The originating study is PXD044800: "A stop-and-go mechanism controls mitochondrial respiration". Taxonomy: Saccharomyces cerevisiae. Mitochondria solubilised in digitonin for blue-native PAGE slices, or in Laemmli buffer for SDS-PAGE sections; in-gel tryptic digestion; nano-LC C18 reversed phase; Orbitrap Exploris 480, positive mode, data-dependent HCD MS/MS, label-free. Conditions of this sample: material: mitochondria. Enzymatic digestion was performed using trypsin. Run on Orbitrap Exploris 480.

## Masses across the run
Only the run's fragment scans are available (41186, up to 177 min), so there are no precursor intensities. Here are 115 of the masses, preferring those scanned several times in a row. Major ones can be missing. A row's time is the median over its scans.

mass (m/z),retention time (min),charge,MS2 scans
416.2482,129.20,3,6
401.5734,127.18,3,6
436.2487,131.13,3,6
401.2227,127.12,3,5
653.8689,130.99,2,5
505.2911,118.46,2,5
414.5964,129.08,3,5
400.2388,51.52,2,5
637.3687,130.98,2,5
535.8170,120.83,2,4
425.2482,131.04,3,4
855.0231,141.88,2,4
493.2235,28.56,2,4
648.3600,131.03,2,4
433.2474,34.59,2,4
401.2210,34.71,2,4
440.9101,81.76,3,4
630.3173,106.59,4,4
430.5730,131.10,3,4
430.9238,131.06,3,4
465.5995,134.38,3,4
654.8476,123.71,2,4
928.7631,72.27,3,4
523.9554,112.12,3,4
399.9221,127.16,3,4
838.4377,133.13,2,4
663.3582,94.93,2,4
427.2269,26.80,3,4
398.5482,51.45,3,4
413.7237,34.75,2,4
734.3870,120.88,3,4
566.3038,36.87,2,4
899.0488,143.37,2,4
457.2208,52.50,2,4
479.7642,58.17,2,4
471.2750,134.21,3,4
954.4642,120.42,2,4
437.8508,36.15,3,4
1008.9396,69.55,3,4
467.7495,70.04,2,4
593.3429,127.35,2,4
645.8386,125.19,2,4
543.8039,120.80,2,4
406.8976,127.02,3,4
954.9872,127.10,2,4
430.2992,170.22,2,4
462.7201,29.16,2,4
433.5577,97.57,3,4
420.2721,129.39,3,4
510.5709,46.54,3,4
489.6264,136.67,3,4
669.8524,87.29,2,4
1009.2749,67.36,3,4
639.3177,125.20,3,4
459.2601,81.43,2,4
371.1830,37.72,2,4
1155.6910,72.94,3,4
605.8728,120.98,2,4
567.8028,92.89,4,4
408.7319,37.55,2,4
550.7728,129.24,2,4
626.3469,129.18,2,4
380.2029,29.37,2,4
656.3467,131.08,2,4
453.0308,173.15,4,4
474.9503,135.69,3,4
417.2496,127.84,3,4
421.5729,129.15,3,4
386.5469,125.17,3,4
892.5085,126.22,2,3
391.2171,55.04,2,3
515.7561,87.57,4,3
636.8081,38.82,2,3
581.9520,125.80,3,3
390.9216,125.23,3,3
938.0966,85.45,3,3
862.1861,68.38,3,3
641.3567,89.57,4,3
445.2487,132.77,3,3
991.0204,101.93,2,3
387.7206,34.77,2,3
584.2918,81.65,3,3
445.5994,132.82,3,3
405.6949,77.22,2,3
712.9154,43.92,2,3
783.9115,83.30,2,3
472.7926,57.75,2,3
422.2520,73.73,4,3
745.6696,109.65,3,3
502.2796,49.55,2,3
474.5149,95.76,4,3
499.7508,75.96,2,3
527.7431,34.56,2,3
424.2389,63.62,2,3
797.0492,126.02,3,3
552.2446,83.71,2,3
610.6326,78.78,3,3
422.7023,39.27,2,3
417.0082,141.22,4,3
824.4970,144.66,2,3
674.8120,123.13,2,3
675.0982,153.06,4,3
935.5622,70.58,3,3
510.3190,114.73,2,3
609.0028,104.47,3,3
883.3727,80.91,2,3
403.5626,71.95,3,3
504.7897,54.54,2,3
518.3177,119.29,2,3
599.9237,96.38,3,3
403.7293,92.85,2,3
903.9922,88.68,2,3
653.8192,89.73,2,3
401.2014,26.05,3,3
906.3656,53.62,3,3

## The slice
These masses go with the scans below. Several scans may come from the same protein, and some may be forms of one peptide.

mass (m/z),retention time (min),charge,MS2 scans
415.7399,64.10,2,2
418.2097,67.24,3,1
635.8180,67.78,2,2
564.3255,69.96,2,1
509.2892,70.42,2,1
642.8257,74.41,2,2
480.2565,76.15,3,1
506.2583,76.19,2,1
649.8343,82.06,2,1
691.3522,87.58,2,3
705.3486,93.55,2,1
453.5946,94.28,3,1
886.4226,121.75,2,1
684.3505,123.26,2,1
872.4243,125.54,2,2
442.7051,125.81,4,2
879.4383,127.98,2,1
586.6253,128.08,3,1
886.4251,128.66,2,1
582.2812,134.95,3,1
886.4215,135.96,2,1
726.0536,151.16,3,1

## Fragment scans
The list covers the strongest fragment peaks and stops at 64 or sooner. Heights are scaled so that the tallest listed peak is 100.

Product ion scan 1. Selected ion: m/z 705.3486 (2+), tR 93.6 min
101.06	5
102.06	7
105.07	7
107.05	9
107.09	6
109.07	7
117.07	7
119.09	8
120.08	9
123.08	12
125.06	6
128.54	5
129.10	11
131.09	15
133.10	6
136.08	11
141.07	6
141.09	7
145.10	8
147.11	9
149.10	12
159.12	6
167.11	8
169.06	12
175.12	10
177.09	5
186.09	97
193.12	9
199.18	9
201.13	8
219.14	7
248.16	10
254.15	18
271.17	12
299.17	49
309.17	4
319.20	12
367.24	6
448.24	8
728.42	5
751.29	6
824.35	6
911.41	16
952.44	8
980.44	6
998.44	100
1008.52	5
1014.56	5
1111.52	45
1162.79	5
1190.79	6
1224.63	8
Matched peaks:
  147.11 y1 +K
  248.16 y2 +T
  319.20 y3 +A
  448.24 y4 +E
  911.41 y8
  998.44 y9 +S
  1111.52 y10 +L
  1224.63 y11 +L
  186.09 b2 +AN
  299.17 b3 +L
  129.10 y1-H2O
  980.44 y9-H2O
  169.06 b2-NH3
  271.17 a3
  102.06 immonium E
  120.08 immonium F
Proposed peptide: ANLLSS(fo)SNFEATK 0.45; or ANLLSSS(fo)NFEATK 0.45
The peaks do not settle the modification site.
From: Cytochrome b-c1 complex subunit 1, mitochondrial (COR1, P07256)

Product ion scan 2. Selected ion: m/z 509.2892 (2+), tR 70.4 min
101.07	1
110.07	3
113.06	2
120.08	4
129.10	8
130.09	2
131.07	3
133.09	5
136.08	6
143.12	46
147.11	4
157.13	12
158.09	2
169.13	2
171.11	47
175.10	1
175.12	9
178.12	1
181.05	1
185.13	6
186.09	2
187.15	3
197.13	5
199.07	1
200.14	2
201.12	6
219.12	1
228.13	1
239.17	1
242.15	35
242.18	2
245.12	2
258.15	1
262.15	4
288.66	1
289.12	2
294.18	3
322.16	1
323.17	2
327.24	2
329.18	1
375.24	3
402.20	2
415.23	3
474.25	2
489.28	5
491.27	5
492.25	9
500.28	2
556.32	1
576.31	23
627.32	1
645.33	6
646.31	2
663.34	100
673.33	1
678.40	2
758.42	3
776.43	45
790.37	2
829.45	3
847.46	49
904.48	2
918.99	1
Matched peaks:
  175.12 y1 +R
  262.15 y2 +S
  375.24 y3 +I
  489.28 y4 +N
  576.31 y5 +S
  288.66 y5++
  663.34 y6 +S
  776.43 y7 +L
  847.46 y8 +A
  171.11 b2 +GL
  242.15 b3 +A
  158.09 y1-NH3
  245.12 y2-NH3
  645.33 y6-H2O
  646.31 y6-NH3
  323.17 y6-H2O++
  829.45 y8-H2O
  415.23 y8-H2O++
  143.12 a2
  500.28 prec-H2O++
  157.13 internal LA-CO
  185.13 internal LA
  200.14 internal NI-CO
  201.12 internal LS
  228.13 internal NI
  289.12 internal SSN
  402.20 internal LSSN
Proposed peptide: GLALSSNISR 0.99
From: Cytochrome b-c1 complex subunit 1, mitochondrial (COR1, P07256)

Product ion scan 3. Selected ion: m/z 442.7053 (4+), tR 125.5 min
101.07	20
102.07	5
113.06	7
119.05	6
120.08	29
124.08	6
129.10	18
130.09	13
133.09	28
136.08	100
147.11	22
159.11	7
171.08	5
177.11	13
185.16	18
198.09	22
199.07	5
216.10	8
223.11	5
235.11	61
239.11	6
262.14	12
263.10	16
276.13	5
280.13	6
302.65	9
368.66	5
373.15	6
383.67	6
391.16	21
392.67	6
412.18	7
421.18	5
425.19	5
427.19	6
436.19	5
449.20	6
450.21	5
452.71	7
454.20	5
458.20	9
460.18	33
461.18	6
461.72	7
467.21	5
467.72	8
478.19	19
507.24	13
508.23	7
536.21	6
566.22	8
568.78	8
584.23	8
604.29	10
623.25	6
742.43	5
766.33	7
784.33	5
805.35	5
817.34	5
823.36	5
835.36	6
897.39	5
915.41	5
Matched peaks: -
Proposed peptide: unknown

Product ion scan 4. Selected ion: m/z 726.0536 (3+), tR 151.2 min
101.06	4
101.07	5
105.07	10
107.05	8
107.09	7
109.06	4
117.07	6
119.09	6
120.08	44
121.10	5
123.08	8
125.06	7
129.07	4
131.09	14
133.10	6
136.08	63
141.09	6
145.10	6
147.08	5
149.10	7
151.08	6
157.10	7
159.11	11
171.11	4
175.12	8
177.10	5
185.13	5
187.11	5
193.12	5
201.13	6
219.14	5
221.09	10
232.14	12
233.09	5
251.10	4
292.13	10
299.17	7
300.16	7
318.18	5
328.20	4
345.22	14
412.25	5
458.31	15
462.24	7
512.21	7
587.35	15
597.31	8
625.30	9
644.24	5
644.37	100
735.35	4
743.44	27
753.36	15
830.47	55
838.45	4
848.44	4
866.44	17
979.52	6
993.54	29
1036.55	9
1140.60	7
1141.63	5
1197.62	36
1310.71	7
Matched peaks:
  175.12 y1 +R
  232.14 y2 +G
  345.22 y3 +I
  458.31 y4 +I
  587.35 y5 +E
  644.37 y6 +G
  743.44 y7 +V
  830.47 y8 +S
  993.54 y9 +Y
  1140.60 y10 +F
  1197.62 y11 +G
  1310.71 y12 +I
  221.09 b2 +YG
  292.13 b3 +A
  512.21 b5 +YG
  625.30 b6 +I
  753.36 b7 +Q
  866.44 b8 +L
  979.52 b9 +I
  1036.55 b10 +G
  328.20 y3-NH3
  735.35 b7-H2O
  848.44 b8-H2O
  597.31 a6
  838.45 a8
  171.11 internal GI
  233.09 internal YS-H2O
  251.10 internal YS
  299.17 internal GIQ
  300.16 internal GEI
  318.18 internal IGF
  412.25 internal GIQL
  462.24 internal YGIQ
  101.07 immonium Q
  120.08 immonium F
  136.08 immonium Y
Proposed peptide: YGAYGIQLIGFYSVGEIIGR 0.99
From: ATP synthase subunit g, mitochondrial (ATP20, Q12233)

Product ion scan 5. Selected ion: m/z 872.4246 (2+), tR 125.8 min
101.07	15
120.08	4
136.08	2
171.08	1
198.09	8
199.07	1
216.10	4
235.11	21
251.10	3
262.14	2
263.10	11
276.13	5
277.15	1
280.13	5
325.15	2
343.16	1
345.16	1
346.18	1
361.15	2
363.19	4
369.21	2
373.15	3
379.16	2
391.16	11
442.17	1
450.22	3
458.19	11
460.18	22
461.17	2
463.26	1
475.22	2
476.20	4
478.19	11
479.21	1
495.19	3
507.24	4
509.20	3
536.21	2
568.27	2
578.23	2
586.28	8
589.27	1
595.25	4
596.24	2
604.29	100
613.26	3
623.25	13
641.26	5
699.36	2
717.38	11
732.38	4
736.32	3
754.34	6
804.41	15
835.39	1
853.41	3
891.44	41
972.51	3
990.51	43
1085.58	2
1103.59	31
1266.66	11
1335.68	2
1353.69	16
Matched peaks:
  262.14 y2 +DK
  363.19 y3 +T
  450.22 y4 +S
  507.24 y5 +G
  604.29 y6 +P
  717.38 y7 +L
  804.41 y8 +S
  891.44 y9 +S
  990.51 y10 +V
  1103.59 y11 +I
  1266.66 y12 +Y
  1353.69 y13 +S
  263.10 b2 +DF
  391.16 b3 +Q
  478.19 b4 +S
  641.26 b5 +Y
  754.34 b6 +I
  853.41 b7 +V
  586.28 y6-H2O
  699.36 y7-H2O
  972.51 y10-H2O
  1085.58 y11-H2O
  1335.68 y13-H2O
  373.15 b3-H2O
  460.18 b4-H2O
  623.25 b5-H2O
  835.39 b7-H2O
  235.11 a2
  613.26 a5
  198.09 internal QS-H2O
  216.10 internal QS
  251.10 internal SY
  276.13 internal FQ
  277.15 internal YI
  343.16 internal PGST
  361.15 internal QSY-H2O
  379.16 internal QSY
  458.19 internal PGSTD
  463.26 internal SYIV
  101.07 immonium Q
  120.08 immonium F
  136.08 immonium Y
Proposed peptide: DFQSYIVSSLPGSTDK 0.99
From: Cytochrome b-c1 complex subunit 1, mitochondrial (COR1, P07256)

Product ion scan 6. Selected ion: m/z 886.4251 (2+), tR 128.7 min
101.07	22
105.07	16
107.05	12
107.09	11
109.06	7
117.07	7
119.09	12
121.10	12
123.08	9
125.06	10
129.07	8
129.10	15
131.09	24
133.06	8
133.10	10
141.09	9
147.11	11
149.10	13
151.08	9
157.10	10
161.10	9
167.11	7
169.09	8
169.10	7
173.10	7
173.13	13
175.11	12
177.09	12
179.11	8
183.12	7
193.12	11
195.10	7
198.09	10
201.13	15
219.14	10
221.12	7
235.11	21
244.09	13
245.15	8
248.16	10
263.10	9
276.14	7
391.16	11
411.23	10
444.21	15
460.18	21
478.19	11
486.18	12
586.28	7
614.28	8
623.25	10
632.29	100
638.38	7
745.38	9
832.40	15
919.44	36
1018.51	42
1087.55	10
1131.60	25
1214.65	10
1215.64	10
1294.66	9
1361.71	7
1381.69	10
Matched peaks:
  147.11 y1 +K
  632.29 y6
  745.38 y7 +L
  832.40 y8 +S
  919.44 y9 +S
  1018.51 y10 +V
  1131.60 y11 +I
  1294.66 y12 +Y
  1381.69 y13 +S
  263.10 b2 +DF
  391.16 b3 +Q
  478.19 b4 +S
  129.10 y1-H2O
  614.28 y6-H2O
  460.18 b4-H2O
  623.25 b5-H2O
  235.11 a2
  173.13 internal SL-CO
  201.13 internal SL
  276.14 internal FQ
  486.18 internal PGS(fo)TD
  101.07 immonium Q
Proposed peptide: DFQSYIVSSLPGS(fo)TDK 0.45; or DFQSYIVSSLPGST(fo)DK 0.40
The peaks do not settle the modification site.
From: Cytochrome b-c1 complex subunit 1, mitochondrial (COR1, P07256)

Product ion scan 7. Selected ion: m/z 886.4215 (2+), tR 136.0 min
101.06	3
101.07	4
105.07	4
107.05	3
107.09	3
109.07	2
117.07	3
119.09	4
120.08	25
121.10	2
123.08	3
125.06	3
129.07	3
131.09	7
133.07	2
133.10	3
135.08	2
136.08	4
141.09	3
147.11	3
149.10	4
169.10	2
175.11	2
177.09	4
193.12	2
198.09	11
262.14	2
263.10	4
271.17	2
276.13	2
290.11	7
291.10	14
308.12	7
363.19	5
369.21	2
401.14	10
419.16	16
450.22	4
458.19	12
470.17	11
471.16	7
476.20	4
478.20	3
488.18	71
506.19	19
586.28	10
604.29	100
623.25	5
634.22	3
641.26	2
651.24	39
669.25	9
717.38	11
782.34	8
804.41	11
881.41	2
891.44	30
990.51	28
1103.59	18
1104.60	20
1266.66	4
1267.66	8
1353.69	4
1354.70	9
Compared with scan 5, the neutral mass is about 27.99 Da heavier. Recurring here: scan 5's y6, y7, y8, y9, y10, y11, y12 and y13. Moved by the same mass: that scan's b2 to 291.10, b3 to 419.16, b4 to 506.19, b5 to 669.25, b6 to 782.34.
Matched peaks:
  147.11 y1 +K
  262.14 y2 +D
  363.19 y3 +T
  450.22 y4 +S
  604.29 y6 +PG
  717.38 y7 +L
  804.41 y8 +S
  891.44 y9 +S
  990.51 y10 +V
  1103.59 y11 +I
  1266.66 y12 +Y
  1353.69 y13 +S
  291.10 b2 +(fo)-DF
  419.16 b3 +Q
  506.19 b4 +S
  669.25 b5 +Y
  782.34 b6 +I
  881.41 b7 +V
  586.28 y6-H2O
  401.14 b3-H2O
  488.18 b4-H2O
  651.24 b5-H2O
  263.10 a2
  478.20 a4
  641.26 a5
  276.13 internal FQ
  458.19 internal PGSTD
  101.07 immonium Q
  120.08 immonium F
  136.08 immonium Y
  1104.60 y11 isotope
Proposed peptide: (fo)-DFQSYIVSSLPGSTDK 0.90
From: Cytochrome b-c1 complex subunit 1, mitochondrial (COR1, P07256)

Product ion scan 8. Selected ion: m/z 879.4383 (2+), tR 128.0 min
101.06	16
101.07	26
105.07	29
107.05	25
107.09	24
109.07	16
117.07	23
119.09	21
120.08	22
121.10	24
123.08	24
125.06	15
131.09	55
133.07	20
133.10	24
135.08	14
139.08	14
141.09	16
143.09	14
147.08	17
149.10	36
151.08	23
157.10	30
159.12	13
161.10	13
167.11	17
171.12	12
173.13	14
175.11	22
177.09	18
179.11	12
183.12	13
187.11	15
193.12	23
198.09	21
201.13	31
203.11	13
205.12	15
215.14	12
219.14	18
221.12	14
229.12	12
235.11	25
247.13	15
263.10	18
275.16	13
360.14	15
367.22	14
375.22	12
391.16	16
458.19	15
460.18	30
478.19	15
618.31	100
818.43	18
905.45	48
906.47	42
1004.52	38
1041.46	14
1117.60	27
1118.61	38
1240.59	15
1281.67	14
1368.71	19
Matched peaks: -
Proposed peptide: unidentified

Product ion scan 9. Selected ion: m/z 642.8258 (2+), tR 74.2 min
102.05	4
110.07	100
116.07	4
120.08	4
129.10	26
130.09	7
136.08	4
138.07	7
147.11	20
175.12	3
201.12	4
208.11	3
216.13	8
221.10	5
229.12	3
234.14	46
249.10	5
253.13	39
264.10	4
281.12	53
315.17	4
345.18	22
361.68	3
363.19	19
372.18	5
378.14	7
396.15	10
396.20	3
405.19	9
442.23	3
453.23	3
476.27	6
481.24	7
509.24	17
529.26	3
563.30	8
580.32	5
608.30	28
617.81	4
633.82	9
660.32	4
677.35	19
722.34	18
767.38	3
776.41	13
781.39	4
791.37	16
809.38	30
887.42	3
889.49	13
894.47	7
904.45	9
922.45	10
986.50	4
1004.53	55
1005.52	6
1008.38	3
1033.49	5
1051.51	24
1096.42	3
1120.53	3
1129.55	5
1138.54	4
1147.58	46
Matched peaks:
  147.11 y1 +K
  234.14 y2 +S
  363.19 y3 +E
  476.27 y4 +I
  563.30 y5 +S
  677.35 y6 +N
  776.41 y7 +V
  889.49 y8 +L
  1004.53 y9 +D
  1147.58 y10 +E(me)
  281.12 b2 +HE(me)
  396.15 b3 +D
  509.24 b4 +L
  608.30 b5 +V
  722.34 b6 +N
  361.68 b6++
  809.38 b7 +S
  405.19 b7++
  922.45 b8 +I
  1051.51 b9 +E
  1138.54 b10 +S
  129.10 y1-H2O
  130.09 y1-NH3
  216.13 y2-H2O
  345.18 y3-H2O
  660.32 y6-NH3
  378.14 b3-H2O
  791.37 b7-H2O
  904.45 b8-H2O
  1033.49 b9-H2O
  1120.53 b10-H2O
  253.13 a2
  481.24 a4
  894.47 a8
  633.82 prec-H2O++
  201.12 internal SI
  229.12 internal DL
  315.17 internal NSI
  372.18 internal E(me)DL
  442.23 internal DLVN
  102.05 immonium E
  110.07 immonium H
Proposed peptide: HE(me)DLVNSIESK 0.90
From: Cytochrome b-c1 complex subunit 1, mitochondrial (COR1, P07256)

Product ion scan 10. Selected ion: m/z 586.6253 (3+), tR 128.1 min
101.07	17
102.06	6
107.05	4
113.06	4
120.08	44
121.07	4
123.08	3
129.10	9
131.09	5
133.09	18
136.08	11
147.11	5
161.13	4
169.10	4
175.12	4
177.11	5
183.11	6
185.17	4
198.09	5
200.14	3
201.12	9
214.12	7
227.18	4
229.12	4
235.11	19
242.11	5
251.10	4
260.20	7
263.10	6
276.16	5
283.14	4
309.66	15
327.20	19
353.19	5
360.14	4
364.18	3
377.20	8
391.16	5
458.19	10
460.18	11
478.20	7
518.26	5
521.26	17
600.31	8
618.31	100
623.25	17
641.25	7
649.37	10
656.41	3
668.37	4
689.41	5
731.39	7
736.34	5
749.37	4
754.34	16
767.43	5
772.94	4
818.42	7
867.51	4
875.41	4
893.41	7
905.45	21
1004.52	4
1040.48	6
Matched peaks: -
Proposed peptide: no peptide assigned

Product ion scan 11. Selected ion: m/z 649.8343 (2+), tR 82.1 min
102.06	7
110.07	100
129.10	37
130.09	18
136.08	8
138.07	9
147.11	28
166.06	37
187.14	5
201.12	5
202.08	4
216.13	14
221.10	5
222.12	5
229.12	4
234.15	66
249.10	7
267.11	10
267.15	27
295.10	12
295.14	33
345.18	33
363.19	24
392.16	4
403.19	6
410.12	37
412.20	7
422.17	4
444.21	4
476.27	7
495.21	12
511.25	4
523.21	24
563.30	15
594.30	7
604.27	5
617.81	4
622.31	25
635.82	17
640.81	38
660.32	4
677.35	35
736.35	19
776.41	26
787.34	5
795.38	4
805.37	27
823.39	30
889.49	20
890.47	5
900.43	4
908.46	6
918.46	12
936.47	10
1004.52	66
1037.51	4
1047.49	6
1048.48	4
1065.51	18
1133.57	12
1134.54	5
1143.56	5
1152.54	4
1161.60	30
Matched peaks: -
Proposed peptide: unidentified

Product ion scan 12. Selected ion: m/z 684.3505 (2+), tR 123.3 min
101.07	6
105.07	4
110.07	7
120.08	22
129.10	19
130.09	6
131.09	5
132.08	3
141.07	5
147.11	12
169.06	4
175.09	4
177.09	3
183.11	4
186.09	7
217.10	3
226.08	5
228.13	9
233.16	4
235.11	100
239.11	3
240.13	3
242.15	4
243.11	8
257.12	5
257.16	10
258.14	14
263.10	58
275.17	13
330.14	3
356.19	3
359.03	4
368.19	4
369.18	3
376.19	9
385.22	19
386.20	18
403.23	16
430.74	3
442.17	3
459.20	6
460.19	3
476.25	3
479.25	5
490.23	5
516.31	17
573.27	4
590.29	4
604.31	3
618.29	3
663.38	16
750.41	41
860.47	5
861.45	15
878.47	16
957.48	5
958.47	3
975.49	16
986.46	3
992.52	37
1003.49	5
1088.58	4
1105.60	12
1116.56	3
Matched peaks:
  147.11 y1 +K
  275.17 y2 +Q
  403.23 y3 +Q
  516.31 y4 +I
  663.38 y5 +F
  750.41 y6 +S
  878.47 y7 +Q
  992.52 y8 +N
  1105.60 y9 +L
  263.10 b2 +DF
  376.19 b3 +L
  490.23 b4 +N
  618.29 b5 +Q
  129.10 y1-H2O
  130.09 y1-NH3
  257.16 y2-H2O
  258.14 y2-NH3
  385.22 y3-H2O
  386.20 y3-NH3
  860.47 y7-H2O
  861.45 y7-NH3
  430.74 y7-H2O++
  975.49 y8-NH3
  1088.58 y9-NH3
  235.11 a2
  590.29 a5
  228.13 internal LN
  242.15 internal IQ
  243.11 internal NQ
  257.12 internal QQ
  330.14 internal NQS
  356.19 internal LNQ
  476.25 internal QSFI
  101.07 immonium Q
  120.08 immonium F
Proposed peptide: DFLNQSFIQQK 0.99
From: Cytochrome b-c1 complex subunit 1, mitochondrial (COR1, P07256)

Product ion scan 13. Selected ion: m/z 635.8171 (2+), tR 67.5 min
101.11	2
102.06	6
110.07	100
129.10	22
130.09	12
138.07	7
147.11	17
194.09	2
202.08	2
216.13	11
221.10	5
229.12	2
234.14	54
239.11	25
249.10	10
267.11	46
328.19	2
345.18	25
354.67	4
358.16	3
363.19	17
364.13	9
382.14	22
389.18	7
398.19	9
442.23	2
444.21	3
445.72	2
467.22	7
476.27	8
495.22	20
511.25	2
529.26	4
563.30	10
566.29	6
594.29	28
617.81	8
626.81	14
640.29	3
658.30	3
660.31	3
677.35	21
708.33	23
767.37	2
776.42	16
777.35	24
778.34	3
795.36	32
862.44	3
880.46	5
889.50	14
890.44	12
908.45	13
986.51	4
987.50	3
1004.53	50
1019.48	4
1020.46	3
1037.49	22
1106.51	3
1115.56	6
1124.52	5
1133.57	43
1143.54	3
Against scan 9, this peptide measures about 14.02 Da lighter. The peaks in common include scan 9's y2, y3, y4, y5, y6, y7, y8 and y9. Shifted by that mass: that scan's b2 to 267.11, b3 to 382.14, b4 to 495.22, b5 to 594.29, b6 to 708.33.
Matched peaks:
  147.11 y1 +K
  234.14 y2 +S
  363.19 y3 +E
  476.27 y4 +I
  563.30 y5 +S
  677.35 y6 +N
  776.42 y7 +V
  889.50 y8 +L
  1004.53 y9 +D
  1133.57 y10 +E
  267.11 b2 +HE
  382.14 b3 +D
  495.22 b4 +L
  594.29 b5 +V
  708.33 b6 +N
  354.67 b6++
  795.36 b7 +S
  398.19 b7++
  908.45 b8 +I
  1037.49 b9 +E
  1124.52 b10 +S
  129.10 y1-H2O
  130.09 y1-NH3
  216.13 y2-H2O
  345.18 y3-H2O
  986.51 y9-H2O
  987.50 y9-NH3
  1115.56 y10-H2O
  249.10 b2-H2O
  364.13 b3-H2O
  777.35 b7-H2O
  778.34 b7-NH3
  389.18 b7-H2O++
  890.44 b8-H2O
  445.72 b8-H2O++
  1019.48 b9-H2O
  1020.46 b9-NH3
  1106.51 b10-H2O
  239.11 a2
  467.22 a4
  566.29 a5
  767.37 a7
  880.46 a8
  626.81 prec-H2O++
  202.08 internal NS
  229.12 internal DL
  328.19 internal DLV
  358.16 internal EDL
  442.23 internal DLVN
  444.21 internal NSIE
  101.11 immonium K
  102.06 immonium E
  110.07 immonium H
Proposed peptide: HEDLVNSIESK 0.99
From: Cytochrome b-c1 complex subunit 1, mitochondrial (COR1, P07256)

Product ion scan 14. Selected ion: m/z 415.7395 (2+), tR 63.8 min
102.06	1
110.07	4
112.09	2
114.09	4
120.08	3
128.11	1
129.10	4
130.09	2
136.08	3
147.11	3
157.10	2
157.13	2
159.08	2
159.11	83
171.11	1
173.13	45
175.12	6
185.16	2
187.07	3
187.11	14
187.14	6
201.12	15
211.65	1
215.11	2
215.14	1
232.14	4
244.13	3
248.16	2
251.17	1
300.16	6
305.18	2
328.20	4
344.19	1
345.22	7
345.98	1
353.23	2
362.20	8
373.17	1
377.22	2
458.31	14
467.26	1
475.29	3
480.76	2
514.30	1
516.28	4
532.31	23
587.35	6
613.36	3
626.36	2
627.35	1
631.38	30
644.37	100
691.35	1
Relative to scan 4, the neutral mass is about 1345.67 Da lighter. Shared peaks include that scan's y1, y2, y3, y4, y5 and y6.
Matched peaks:
  175.12 y1 +R
  232.14 y2 +G
  345.22 y3 +I
  458.31 y4 +I
  587.35 y5 +E
  644.37 y6 +G
  187.11 b2 +SV
  244.13 b3 +G
  373.17 b4 +E
  215.11 y2-NH3
  328.20 y3-NH3
  626.36 y6-H2O
  627.35 y6-NH3
  159.11 a2
  129.10 internal VG-CO
  157.10 internal VG
  171.11 internal IG
  300.16 internal GEI
  102.06 immonium E
  112.09 immonium R-NH3
Proposed peptide: SVGEIIGR 0.99
From: ATP synthase subunit g, mitochondrial (ATP20, Q12233)

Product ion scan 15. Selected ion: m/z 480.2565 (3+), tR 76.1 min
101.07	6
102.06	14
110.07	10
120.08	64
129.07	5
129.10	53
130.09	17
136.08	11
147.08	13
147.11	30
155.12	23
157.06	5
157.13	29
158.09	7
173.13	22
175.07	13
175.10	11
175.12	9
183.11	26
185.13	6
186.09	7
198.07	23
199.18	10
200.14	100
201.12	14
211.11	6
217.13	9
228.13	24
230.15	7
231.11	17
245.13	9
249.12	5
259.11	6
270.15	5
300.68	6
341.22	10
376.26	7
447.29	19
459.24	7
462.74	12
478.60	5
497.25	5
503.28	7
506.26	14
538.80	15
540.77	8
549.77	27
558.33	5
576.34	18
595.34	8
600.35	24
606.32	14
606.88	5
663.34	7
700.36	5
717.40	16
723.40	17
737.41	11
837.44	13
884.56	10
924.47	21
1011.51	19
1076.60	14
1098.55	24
Matched peaks:
  147.11 y1 +K
  376.26 y3 +TK
  447.29 y4 +A
  576.34 y5 +E
  723.40 y6 +F
  837.44 y7 +N
  924.47 y8 +S
  462.74 y8++
  1011.51 y9 +S
  506.26 y9++
  1098.55 y10 +S
  549.77 y10++
  606.32 y11++ +L
  228.13 b2 +NL
  341.22 b3 +L
  129.10 y1-H2O
  130.09 y1-NH3
  558.33 y5-H2O
  497.25 y9-H2O++
  540.77 y10-H2O++
  211.11 b2-NH3
  200.14 a2
  147.08 internal SS-CO
  157.06 internal SS-H2O
  173.13 internal LS-CO
  175.07 internal SS
  183.11 internal LS-H2O
  201.12 internal LS
  230.15 internal TK
  102.06 immonium E
  120.08 immonium F
Proposed peptide: NLLSSSNFEATKK 0.99
From: Cytochrome b-c1 complex subunit 1, mitochondrial (COR1, P07256)

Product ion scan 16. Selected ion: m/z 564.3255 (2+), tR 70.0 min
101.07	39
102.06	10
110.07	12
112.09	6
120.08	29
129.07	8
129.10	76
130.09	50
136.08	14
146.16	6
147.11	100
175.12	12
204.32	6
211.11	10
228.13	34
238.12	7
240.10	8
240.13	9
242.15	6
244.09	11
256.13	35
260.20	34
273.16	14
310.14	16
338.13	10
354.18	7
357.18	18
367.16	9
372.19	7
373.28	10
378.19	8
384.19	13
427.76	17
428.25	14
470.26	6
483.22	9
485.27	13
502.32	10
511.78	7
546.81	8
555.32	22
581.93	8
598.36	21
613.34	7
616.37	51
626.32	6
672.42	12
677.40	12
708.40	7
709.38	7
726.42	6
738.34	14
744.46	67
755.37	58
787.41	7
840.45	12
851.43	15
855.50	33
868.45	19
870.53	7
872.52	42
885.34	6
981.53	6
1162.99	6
Matched peaks:
  147.11 y1 +K
  260.20 y2 +L
  373.28 y3 +L
  502.32 y4 +E
  616.37 y5 +N
  744.46 y6 +K
  872.52 y7 +Q
  256.13 b2 +(fo)-NI
  384.19 b3 +Q
  626.32 b5 +KN
  755.37 b6 +E
  378.19 b6++
  868.45 b7 +L
  981.53 b8 +L
  129.10 y1-H2O
  130.09 y1-NH3
  598.36 y5-H2O
  855.50 y7-NH3
  427.76 y7-H2O++
  428.25 y7-NH3++
  238.12 b2-H2O
  367.16 b3-NH3
  738.34 b6-NH3
  851.43 b7-NH3
  228.13 a2
  840.45 a7
  555.32 prec-H2O++
  242.15 internal IQ
  244.09 internal NE
  354.18 internal KNE-H2O
  357.18 internal NEL
  372.19 internal KNE
  470.26 internal NELL
  485.27 internal KNEL
  101.07 immonium Q
  102.06 immonium E
Proposed peptide: (fo)-NIQKNELLK 0.85
From: ATP synthase subunit g, mitochondrial (ATP20, Q12233)

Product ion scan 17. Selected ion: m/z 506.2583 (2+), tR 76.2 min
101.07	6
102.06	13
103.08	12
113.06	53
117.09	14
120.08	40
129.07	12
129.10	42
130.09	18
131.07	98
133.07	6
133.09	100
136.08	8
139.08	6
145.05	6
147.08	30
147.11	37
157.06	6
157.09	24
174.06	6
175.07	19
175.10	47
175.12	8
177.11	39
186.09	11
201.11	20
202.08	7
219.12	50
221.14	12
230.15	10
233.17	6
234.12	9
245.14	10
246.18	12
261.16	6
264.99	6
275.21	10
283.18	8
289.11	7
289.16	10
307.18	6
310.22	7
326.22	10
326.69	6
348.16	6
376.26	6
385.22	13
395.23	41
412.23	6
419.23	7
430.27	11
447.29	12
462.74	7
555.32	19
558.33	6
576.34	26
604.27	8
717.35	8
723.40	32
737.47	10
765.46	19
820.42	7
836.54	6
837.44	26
Relative to scan 15, this peptide measures about 427.25 Da lighter. Recurring here: that scan's y1, y3, y4, y5, y6 and y8++.
Matched peaks:
  147.11 y1 +K
  275.21 y2 +K
  376.26 y3 +T
  447.29 y4 +A
  576.34 y5 +E
  723.40 y6 +F
  419.23 y7++ +N
  462.74 y8++ +S
  175.07 b2 +SS
  289.11 b3 +N
  129.10 y1-H2O
  130.09 y1-NH3
  430.27 y4-NH3
  558.33 y5-H2O
  820.42 y7-NH3
  157.06 b2-H2O
  147.08 a2
  348.16 internal FEA
  102.06 immonium E
  120.08 immonium F
Proposed peptide: SSNFEATKK 0.99
From: Cytochrome b-c1 complex subunit 1, mitochondrial (COR1, P07256)

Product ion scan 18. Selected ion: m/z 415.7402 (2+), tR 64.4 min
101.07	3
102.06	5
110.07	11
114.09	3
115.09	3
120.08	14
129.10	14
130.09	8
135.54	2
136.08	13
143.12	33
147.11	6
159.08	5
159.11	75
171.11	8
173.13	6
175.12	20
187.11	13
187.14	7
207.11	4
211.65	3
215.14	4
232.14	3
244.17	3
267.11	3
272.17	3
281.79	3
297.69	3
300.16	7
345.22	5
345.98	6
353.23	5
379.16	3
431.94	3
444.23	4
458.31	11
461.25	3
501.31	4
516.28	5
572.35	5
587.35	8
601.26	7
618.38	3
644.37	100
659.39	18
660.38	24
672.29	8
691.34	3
The same precursor as scan 14. Recurring here: scan 14's b2, y1, y2, y3, y4, y5 and y6.
Matched peaks:
  175.12 y1 +R
  232.14 y2 +G
  345.22 y3 +I
  458.31 y4 +I
  587.35 y5 +E
  644.37 y6 +G
  187.11 b2 +SV
  159.11 a2
  143.12 internal IG-CO
  171.11 internal IG
  300.16 internal GEI
  102.06 immonium E
Proposed peptide: SVGEIIGR 0.99
From: ATP synthase subunit g, mitochondrial (ATP20, Q12233)

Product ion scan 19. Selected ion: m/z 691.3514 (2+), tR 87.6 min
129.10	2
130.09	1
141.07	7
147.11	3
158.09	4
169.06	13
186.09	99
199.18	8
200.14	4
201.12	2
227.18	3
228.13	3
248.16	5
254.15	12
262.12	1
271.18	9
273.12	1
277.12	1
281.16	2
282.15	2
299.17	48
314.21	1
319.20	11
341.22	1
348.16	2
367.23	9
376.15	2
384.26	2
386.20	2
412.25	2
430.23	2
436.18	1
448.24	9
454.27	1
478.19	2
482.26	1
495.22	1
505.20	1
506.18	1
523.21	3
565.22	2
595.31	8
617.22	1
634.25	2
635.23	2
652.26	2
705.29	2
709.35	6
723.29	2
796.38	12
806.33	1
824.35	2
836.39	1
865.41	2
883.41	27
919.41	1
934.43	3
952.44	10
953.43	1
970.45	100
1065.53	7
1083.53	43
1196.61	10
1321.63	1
Matched peaks:
  147.11 y1 +K
  248.16 y2 +T
  319.20 y3 +A
  448.24 y4 +E
  595.31 y5 +F
  709.35 y6 +N
  796.38 y7 +S
  883.41 y8 +S
  970.45 y9 +S
  1083.53 y10 +L
  1196.61 y11 +L
  186.09 b2 +AN
  299.17 b3 +L
  412.25 b4 +L
  129.10 y1-H2O
  130.09 y1-NH3
  430.23 y4-H2O
  865.41 y8-H2O
  952.44 y9-H2O
  953.43 y9-NH3
  1065.53 y10-H2O
  169.06 b2-NH3
  281.16 b3-H2O
  282.15 b3-NH3
  482.26 b5-NH3
  158.09 a2
  271.18 a3
  384.26 a4
  199.18 internal LL-CO
  200.14 internal NL-CO
  201.12 internal LS
  227.18 internal LL
  228.13 internal NL
  262.12 internal NF
  277.12 internal FE
  314.21 internal LLS
  341.22 internal NLL
  348.16 internal FEA
  376.15 internal SSSN
  436.18 internal SSNF
  478.19 internal SNFE
Proposed peptide: ANLLSSSNFEATK 0.99
From: Cytochrome b-c1 complex subunit 1, mitochondrial (COR1, P07256)

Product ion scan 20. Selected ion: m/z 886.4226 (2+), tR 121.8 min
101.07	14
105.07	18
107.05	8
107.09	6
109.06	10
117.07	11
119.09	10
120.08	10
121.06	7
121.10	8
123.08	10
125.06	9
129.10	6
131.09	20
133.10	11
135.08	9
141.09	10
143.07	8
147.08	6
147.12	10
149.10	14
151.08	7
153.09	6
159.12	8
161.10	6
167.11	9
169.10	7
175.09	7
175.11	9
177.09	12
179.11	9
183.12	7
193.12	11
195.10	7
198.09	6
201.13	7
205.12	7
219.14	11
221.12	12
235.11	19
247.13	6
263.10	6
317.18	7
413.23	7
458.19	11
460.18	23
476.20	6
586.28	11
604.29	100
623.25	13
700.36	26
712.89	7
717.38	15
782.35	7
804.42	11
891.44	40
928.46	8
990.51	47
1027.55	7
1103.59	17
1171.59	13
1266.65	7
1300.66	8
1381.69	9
Same precursor as scan 7, but 14 min earlier. A modification may sit on another residue here, which would move the fragments between the two sites. The peaks in common include scan 7's y1, y6, y7, y8, y9, y10, y11 and y12.
Matched peaks:
  147.12 y1 +K
  604.29 y6
  717.38 y7 +L
  804.42 y8 +S
  891.44 y9 +S
  990.51 y10 +V
  1103.59 y11 +I
  1266.65 y12 +Y
  1381.69 y13 +S(fo)
  263.10 b2 +DF
  782.35 b6
  129.10 y1-H2O
  586.28 y6-H2O
  235.11 a2
  458.19 internal PGSTD
  101.07 immonium Q
  120.08 immonium F
Proposed peptide: DFQS(fo)YIVSSLPGSTDK 0.80
From: Cytochrome b-c1 complex subunit 1, mitochondrial (COR1, P07256), if the peptide is right

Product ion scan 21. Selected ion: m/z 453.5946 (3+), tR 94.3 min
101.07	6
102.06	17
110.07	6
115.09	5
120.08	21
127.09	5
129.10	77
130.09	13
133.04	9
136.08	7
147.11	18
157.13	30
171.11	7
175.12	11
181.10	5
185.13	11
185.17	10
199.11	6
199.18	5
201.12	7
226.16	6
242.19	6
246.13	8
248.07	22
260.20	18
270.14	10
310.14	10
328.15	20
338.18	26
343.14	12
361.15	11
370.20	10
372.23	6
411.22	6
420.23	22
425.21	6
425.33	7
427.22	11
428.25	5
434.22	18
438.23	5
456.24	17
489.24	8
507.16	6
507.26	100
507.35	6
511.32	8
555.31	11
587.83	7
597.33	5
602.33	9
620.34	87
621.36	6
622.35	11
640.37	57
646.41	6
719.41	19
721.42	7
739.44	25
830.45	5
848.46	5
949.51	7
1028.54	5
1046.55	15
Matched peaks:
  147.11 y1 +K
  260.20 y2 +L
  420.23 y3 +C(cam)
  507.26 y4 +S
  620.34 y5 +L
  719.41 y6 +V
  848.46 y7 +E
  949.51 y8 +T
  1046.55 y9 +P
  587.83 y10++ +K
  185.13 b2 +AL
  511.32 b5 +KPT
  640.37 b6 +E
  739.44 b7 +V
  129.10 y1-H2O
  130.09 y1-NH3
  242.19 y2-H2O
  602.33 y5-H2O
  830.45 y7-H2O
  1028.54 y9-H2O
  622.35 b6-H2O
  721.42 b7-H2O
  157.13 a2
  171.11 internal PT-CO
  181.10 internal PT-H2O
  199.11 internal PT
  201.12 internal LS
  226.16 internal KP
  248.07 internal SC(cam)
  310.14 internal PTE-H2O
  328.15 internal PTE
  343.14 internal LSC(cam)-H2O
  361.15 internal LSC(cam)
  427.22 internal PTEV
  456.24 internal KPTE
  102.06 immonium E
  133.04 immonium C(cam)
Proposed peptide: ALKPTEVLSC(cam)LK 0.99
From: ATP synthase subunit g, mitochondrial (ATP20, Q12233)

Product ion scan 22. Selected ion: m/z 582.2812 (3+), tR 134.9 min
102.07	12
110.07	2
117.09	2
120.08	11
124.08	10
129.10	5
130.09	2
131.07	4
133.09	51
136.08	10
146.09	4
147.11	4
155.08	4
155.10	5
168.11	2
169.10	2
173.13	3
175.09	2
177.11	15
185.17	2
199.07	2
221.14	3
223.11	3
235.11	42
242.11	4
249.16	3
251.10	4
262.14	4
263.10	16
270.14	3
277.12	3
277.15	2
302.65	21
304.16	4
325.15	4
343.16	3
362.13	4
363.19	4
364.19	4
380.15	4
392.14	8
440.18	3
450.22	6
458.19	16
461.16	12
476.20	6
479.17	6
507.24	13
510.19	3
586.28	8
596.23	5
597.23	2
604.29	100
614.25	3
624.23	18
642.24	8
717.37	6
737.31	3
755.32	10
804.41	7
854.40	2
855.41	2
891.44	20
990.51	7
Compared with scan 5, this peptide measures about 0.99 Da heavier. The peaks in common include that scan's y3, y4, y5, y6, y7, y8, y9 and y10. Shifted by that mass: scan 5's b3 to 392.14, b4 to 479.17, b5 to 642.24, b6 to 755.32, b7 to 854.40.
Matched peaks:
  147.11 y1 +K
  262.14 y2 +D
  363.19 y3 +T
  450.22 y4 +S
  507.24 y5 +G
  604.29 y6 +P
  302.65 y6++
  717.37 y7 +L
  804.41 y8 +S
  891.44 y9 +S
  990.51 y10 +V
  263.10 b2 +DF
  392.14 b3 +Q(deam)
  479.17 b4 +S
  642.24 b5 +Y
  755.32 b6 +I
  854.40 b7 +V
  129.10 y1-H2O
  130.09 y1-NH3
  586.28 y6-H2O
  461.16 b4-H2O
  624.23 b5-H2O
  737.31 b6-H2O
  235.11 a2
  614.25 a5
  155.08 internal PG
  223.11 internal SY-CO
  242.11 internal PGS
  249.16 internal YI-CO
  251.10 internal SY
  277.12 internal FQ(deam)
  277.15 internal YI
  343.16 internal PGST
  362.13 internal Q(deam)SY-H2O
  380.15 internal Q(deam)SY
  458.19 internal PGSTD
  120.08 immonium F
  136.08 immonium Y
Proposed peptide: DFQ(deam)SYIVSSLPGSTDK 0.99
From: Cytochrome b-c1 complex subunit 1, mitochondrial (COR1, P07256)

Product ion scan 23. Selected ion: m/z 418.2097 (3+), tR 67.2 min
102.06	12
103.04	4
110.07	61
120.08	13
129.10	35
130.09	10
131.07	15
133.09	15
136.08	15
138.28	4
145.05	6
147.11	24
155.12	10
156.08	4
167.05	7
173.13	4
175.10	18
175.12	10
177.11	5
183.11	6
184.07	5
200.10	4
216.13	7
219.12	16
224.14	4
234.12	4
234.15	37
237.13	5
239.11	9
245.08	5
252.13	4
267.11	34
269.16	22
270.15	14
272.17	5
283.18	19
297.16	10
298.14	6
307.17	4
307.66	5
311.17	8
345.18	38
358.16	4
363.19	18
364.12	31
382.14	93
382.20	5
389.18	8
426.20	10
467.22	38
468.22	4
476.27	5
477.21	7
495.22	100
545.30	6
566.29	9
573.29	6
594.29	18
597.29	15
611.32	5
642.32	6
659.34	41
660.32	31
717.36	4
Against scan 13, this peptide measures about 18.01 Da lighter. Recurring here: that scan's b2, b3, b4, b5, y1, y2, y3 and y4. Moved by the same mass, divided by the ion's charge: that scan's b7++ to 389.18, y5 to 545.30, y6 to 659.34.
Matched peaks:
  147.11 y1 +K
  234.15 y2 +S
  363.19 y3 +E
  476.27 y4 +I
  545.30 y5 +S(-h2o)
  659.34 y6 +N
  267.11 b2 +HE
  382.14 b3 +D
  495.22 b4 +L
  594.29 b5 +V
  389.18 b7++ +NS(-h2o)
  129.10 y1-H2O
  130.09 y1-NH3
  216.13 y2-H2O
  345.18 y3-H2O
  642.32 y6-NH3
  364.12 b3-H2O
  477.21 b4-H2O
  239.11 a2
  467.22 a4
  566.29 a5
  155.12 internal S(-h2o)I-CO
  156.08 internal NS(-h2o)-CO
  183.11 internal S(-h2o)I
  184.07 internal NS(-h2o)
  245.08 internal ED
  297.16 internal NS(-h2o)I
  358.16 internal EDL
  426.20 internal NS(-h2o)IE
  102.06 immonium E
  110.07 immonium H
Proposed peptide: HEDLVNS(-h2o)IESK 0.90
From: Cytochrome b-c1 complex subunit 1, mitochondrial (COR1, P07256)

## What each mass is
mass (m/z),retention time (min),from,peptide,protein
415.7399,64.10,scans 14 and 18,SVGEIIGR,ATP20
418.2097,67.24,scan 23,HEDLVNS(-h2o)IESK,COR1
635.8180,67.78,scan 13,HEDLVNSIESK,COR1
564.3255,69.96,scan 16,(fo)-NIQKNELLK,ATP20
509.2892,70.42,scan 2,GLALSSNISR,COR1
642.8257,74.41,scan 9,HE(me)DLVNSIESK,COR1
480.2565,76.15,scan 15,NLLSSSNFEATKK,COR1
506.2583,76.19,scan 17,SSNFEATKK,COR1
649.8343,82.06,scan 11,unassigned,-
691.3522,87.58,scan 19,ANLLSSSNFEATK,COR1
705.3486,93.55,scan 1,ANLLSS(fo)SNFEATK (site uncertain),COR1
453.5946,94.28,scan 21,ALKPTEVLSC(cam)LK,ATP20
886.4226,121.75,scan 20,DFQS(fo)YIVSSLPGSTDK (uncertain),"COR1, if the peptide is right"
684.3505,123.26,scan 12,DFLNQSFIQQK,COR1
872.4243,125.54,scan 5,DFQSYIVSSLPGSTDK,COR1
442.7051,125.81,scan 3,unassigned,-
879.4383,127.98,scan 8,unassigned,-
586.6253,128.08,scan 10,unassigned,-
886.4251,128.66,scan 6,DFQSYIVSSLPGS(fo)TDK (site uncertain),COR1
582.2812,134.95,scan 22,DFQ(deam)SYIVSSLPGSTDK,COR1
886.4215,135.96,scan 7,(fo)-DFQSYIVSSLPGSTDK,COR1
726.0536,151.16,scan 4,YGAYGIQLIGFYSVGEIIGR,ATP20

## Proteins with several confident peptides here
- Scans 1, 2, 5, 6, 7, 9, 12, 13, 15, 17, 19, 22 and 23: 7 peptides of Cytochrome b-c1 complex subunit 1, mitochondrial (COR1, P07256). These scans cover residues 90-115, 118-142 and 216-226 of its 457 residues. Scan 20 may belong here too.
- Scans 4, 14, 16, 18 and 21: 4 peptides of ATP synthase subunit g, mitochondrial (ATP20, Q12233). These scans cover residues 66-106 of its 115 residues.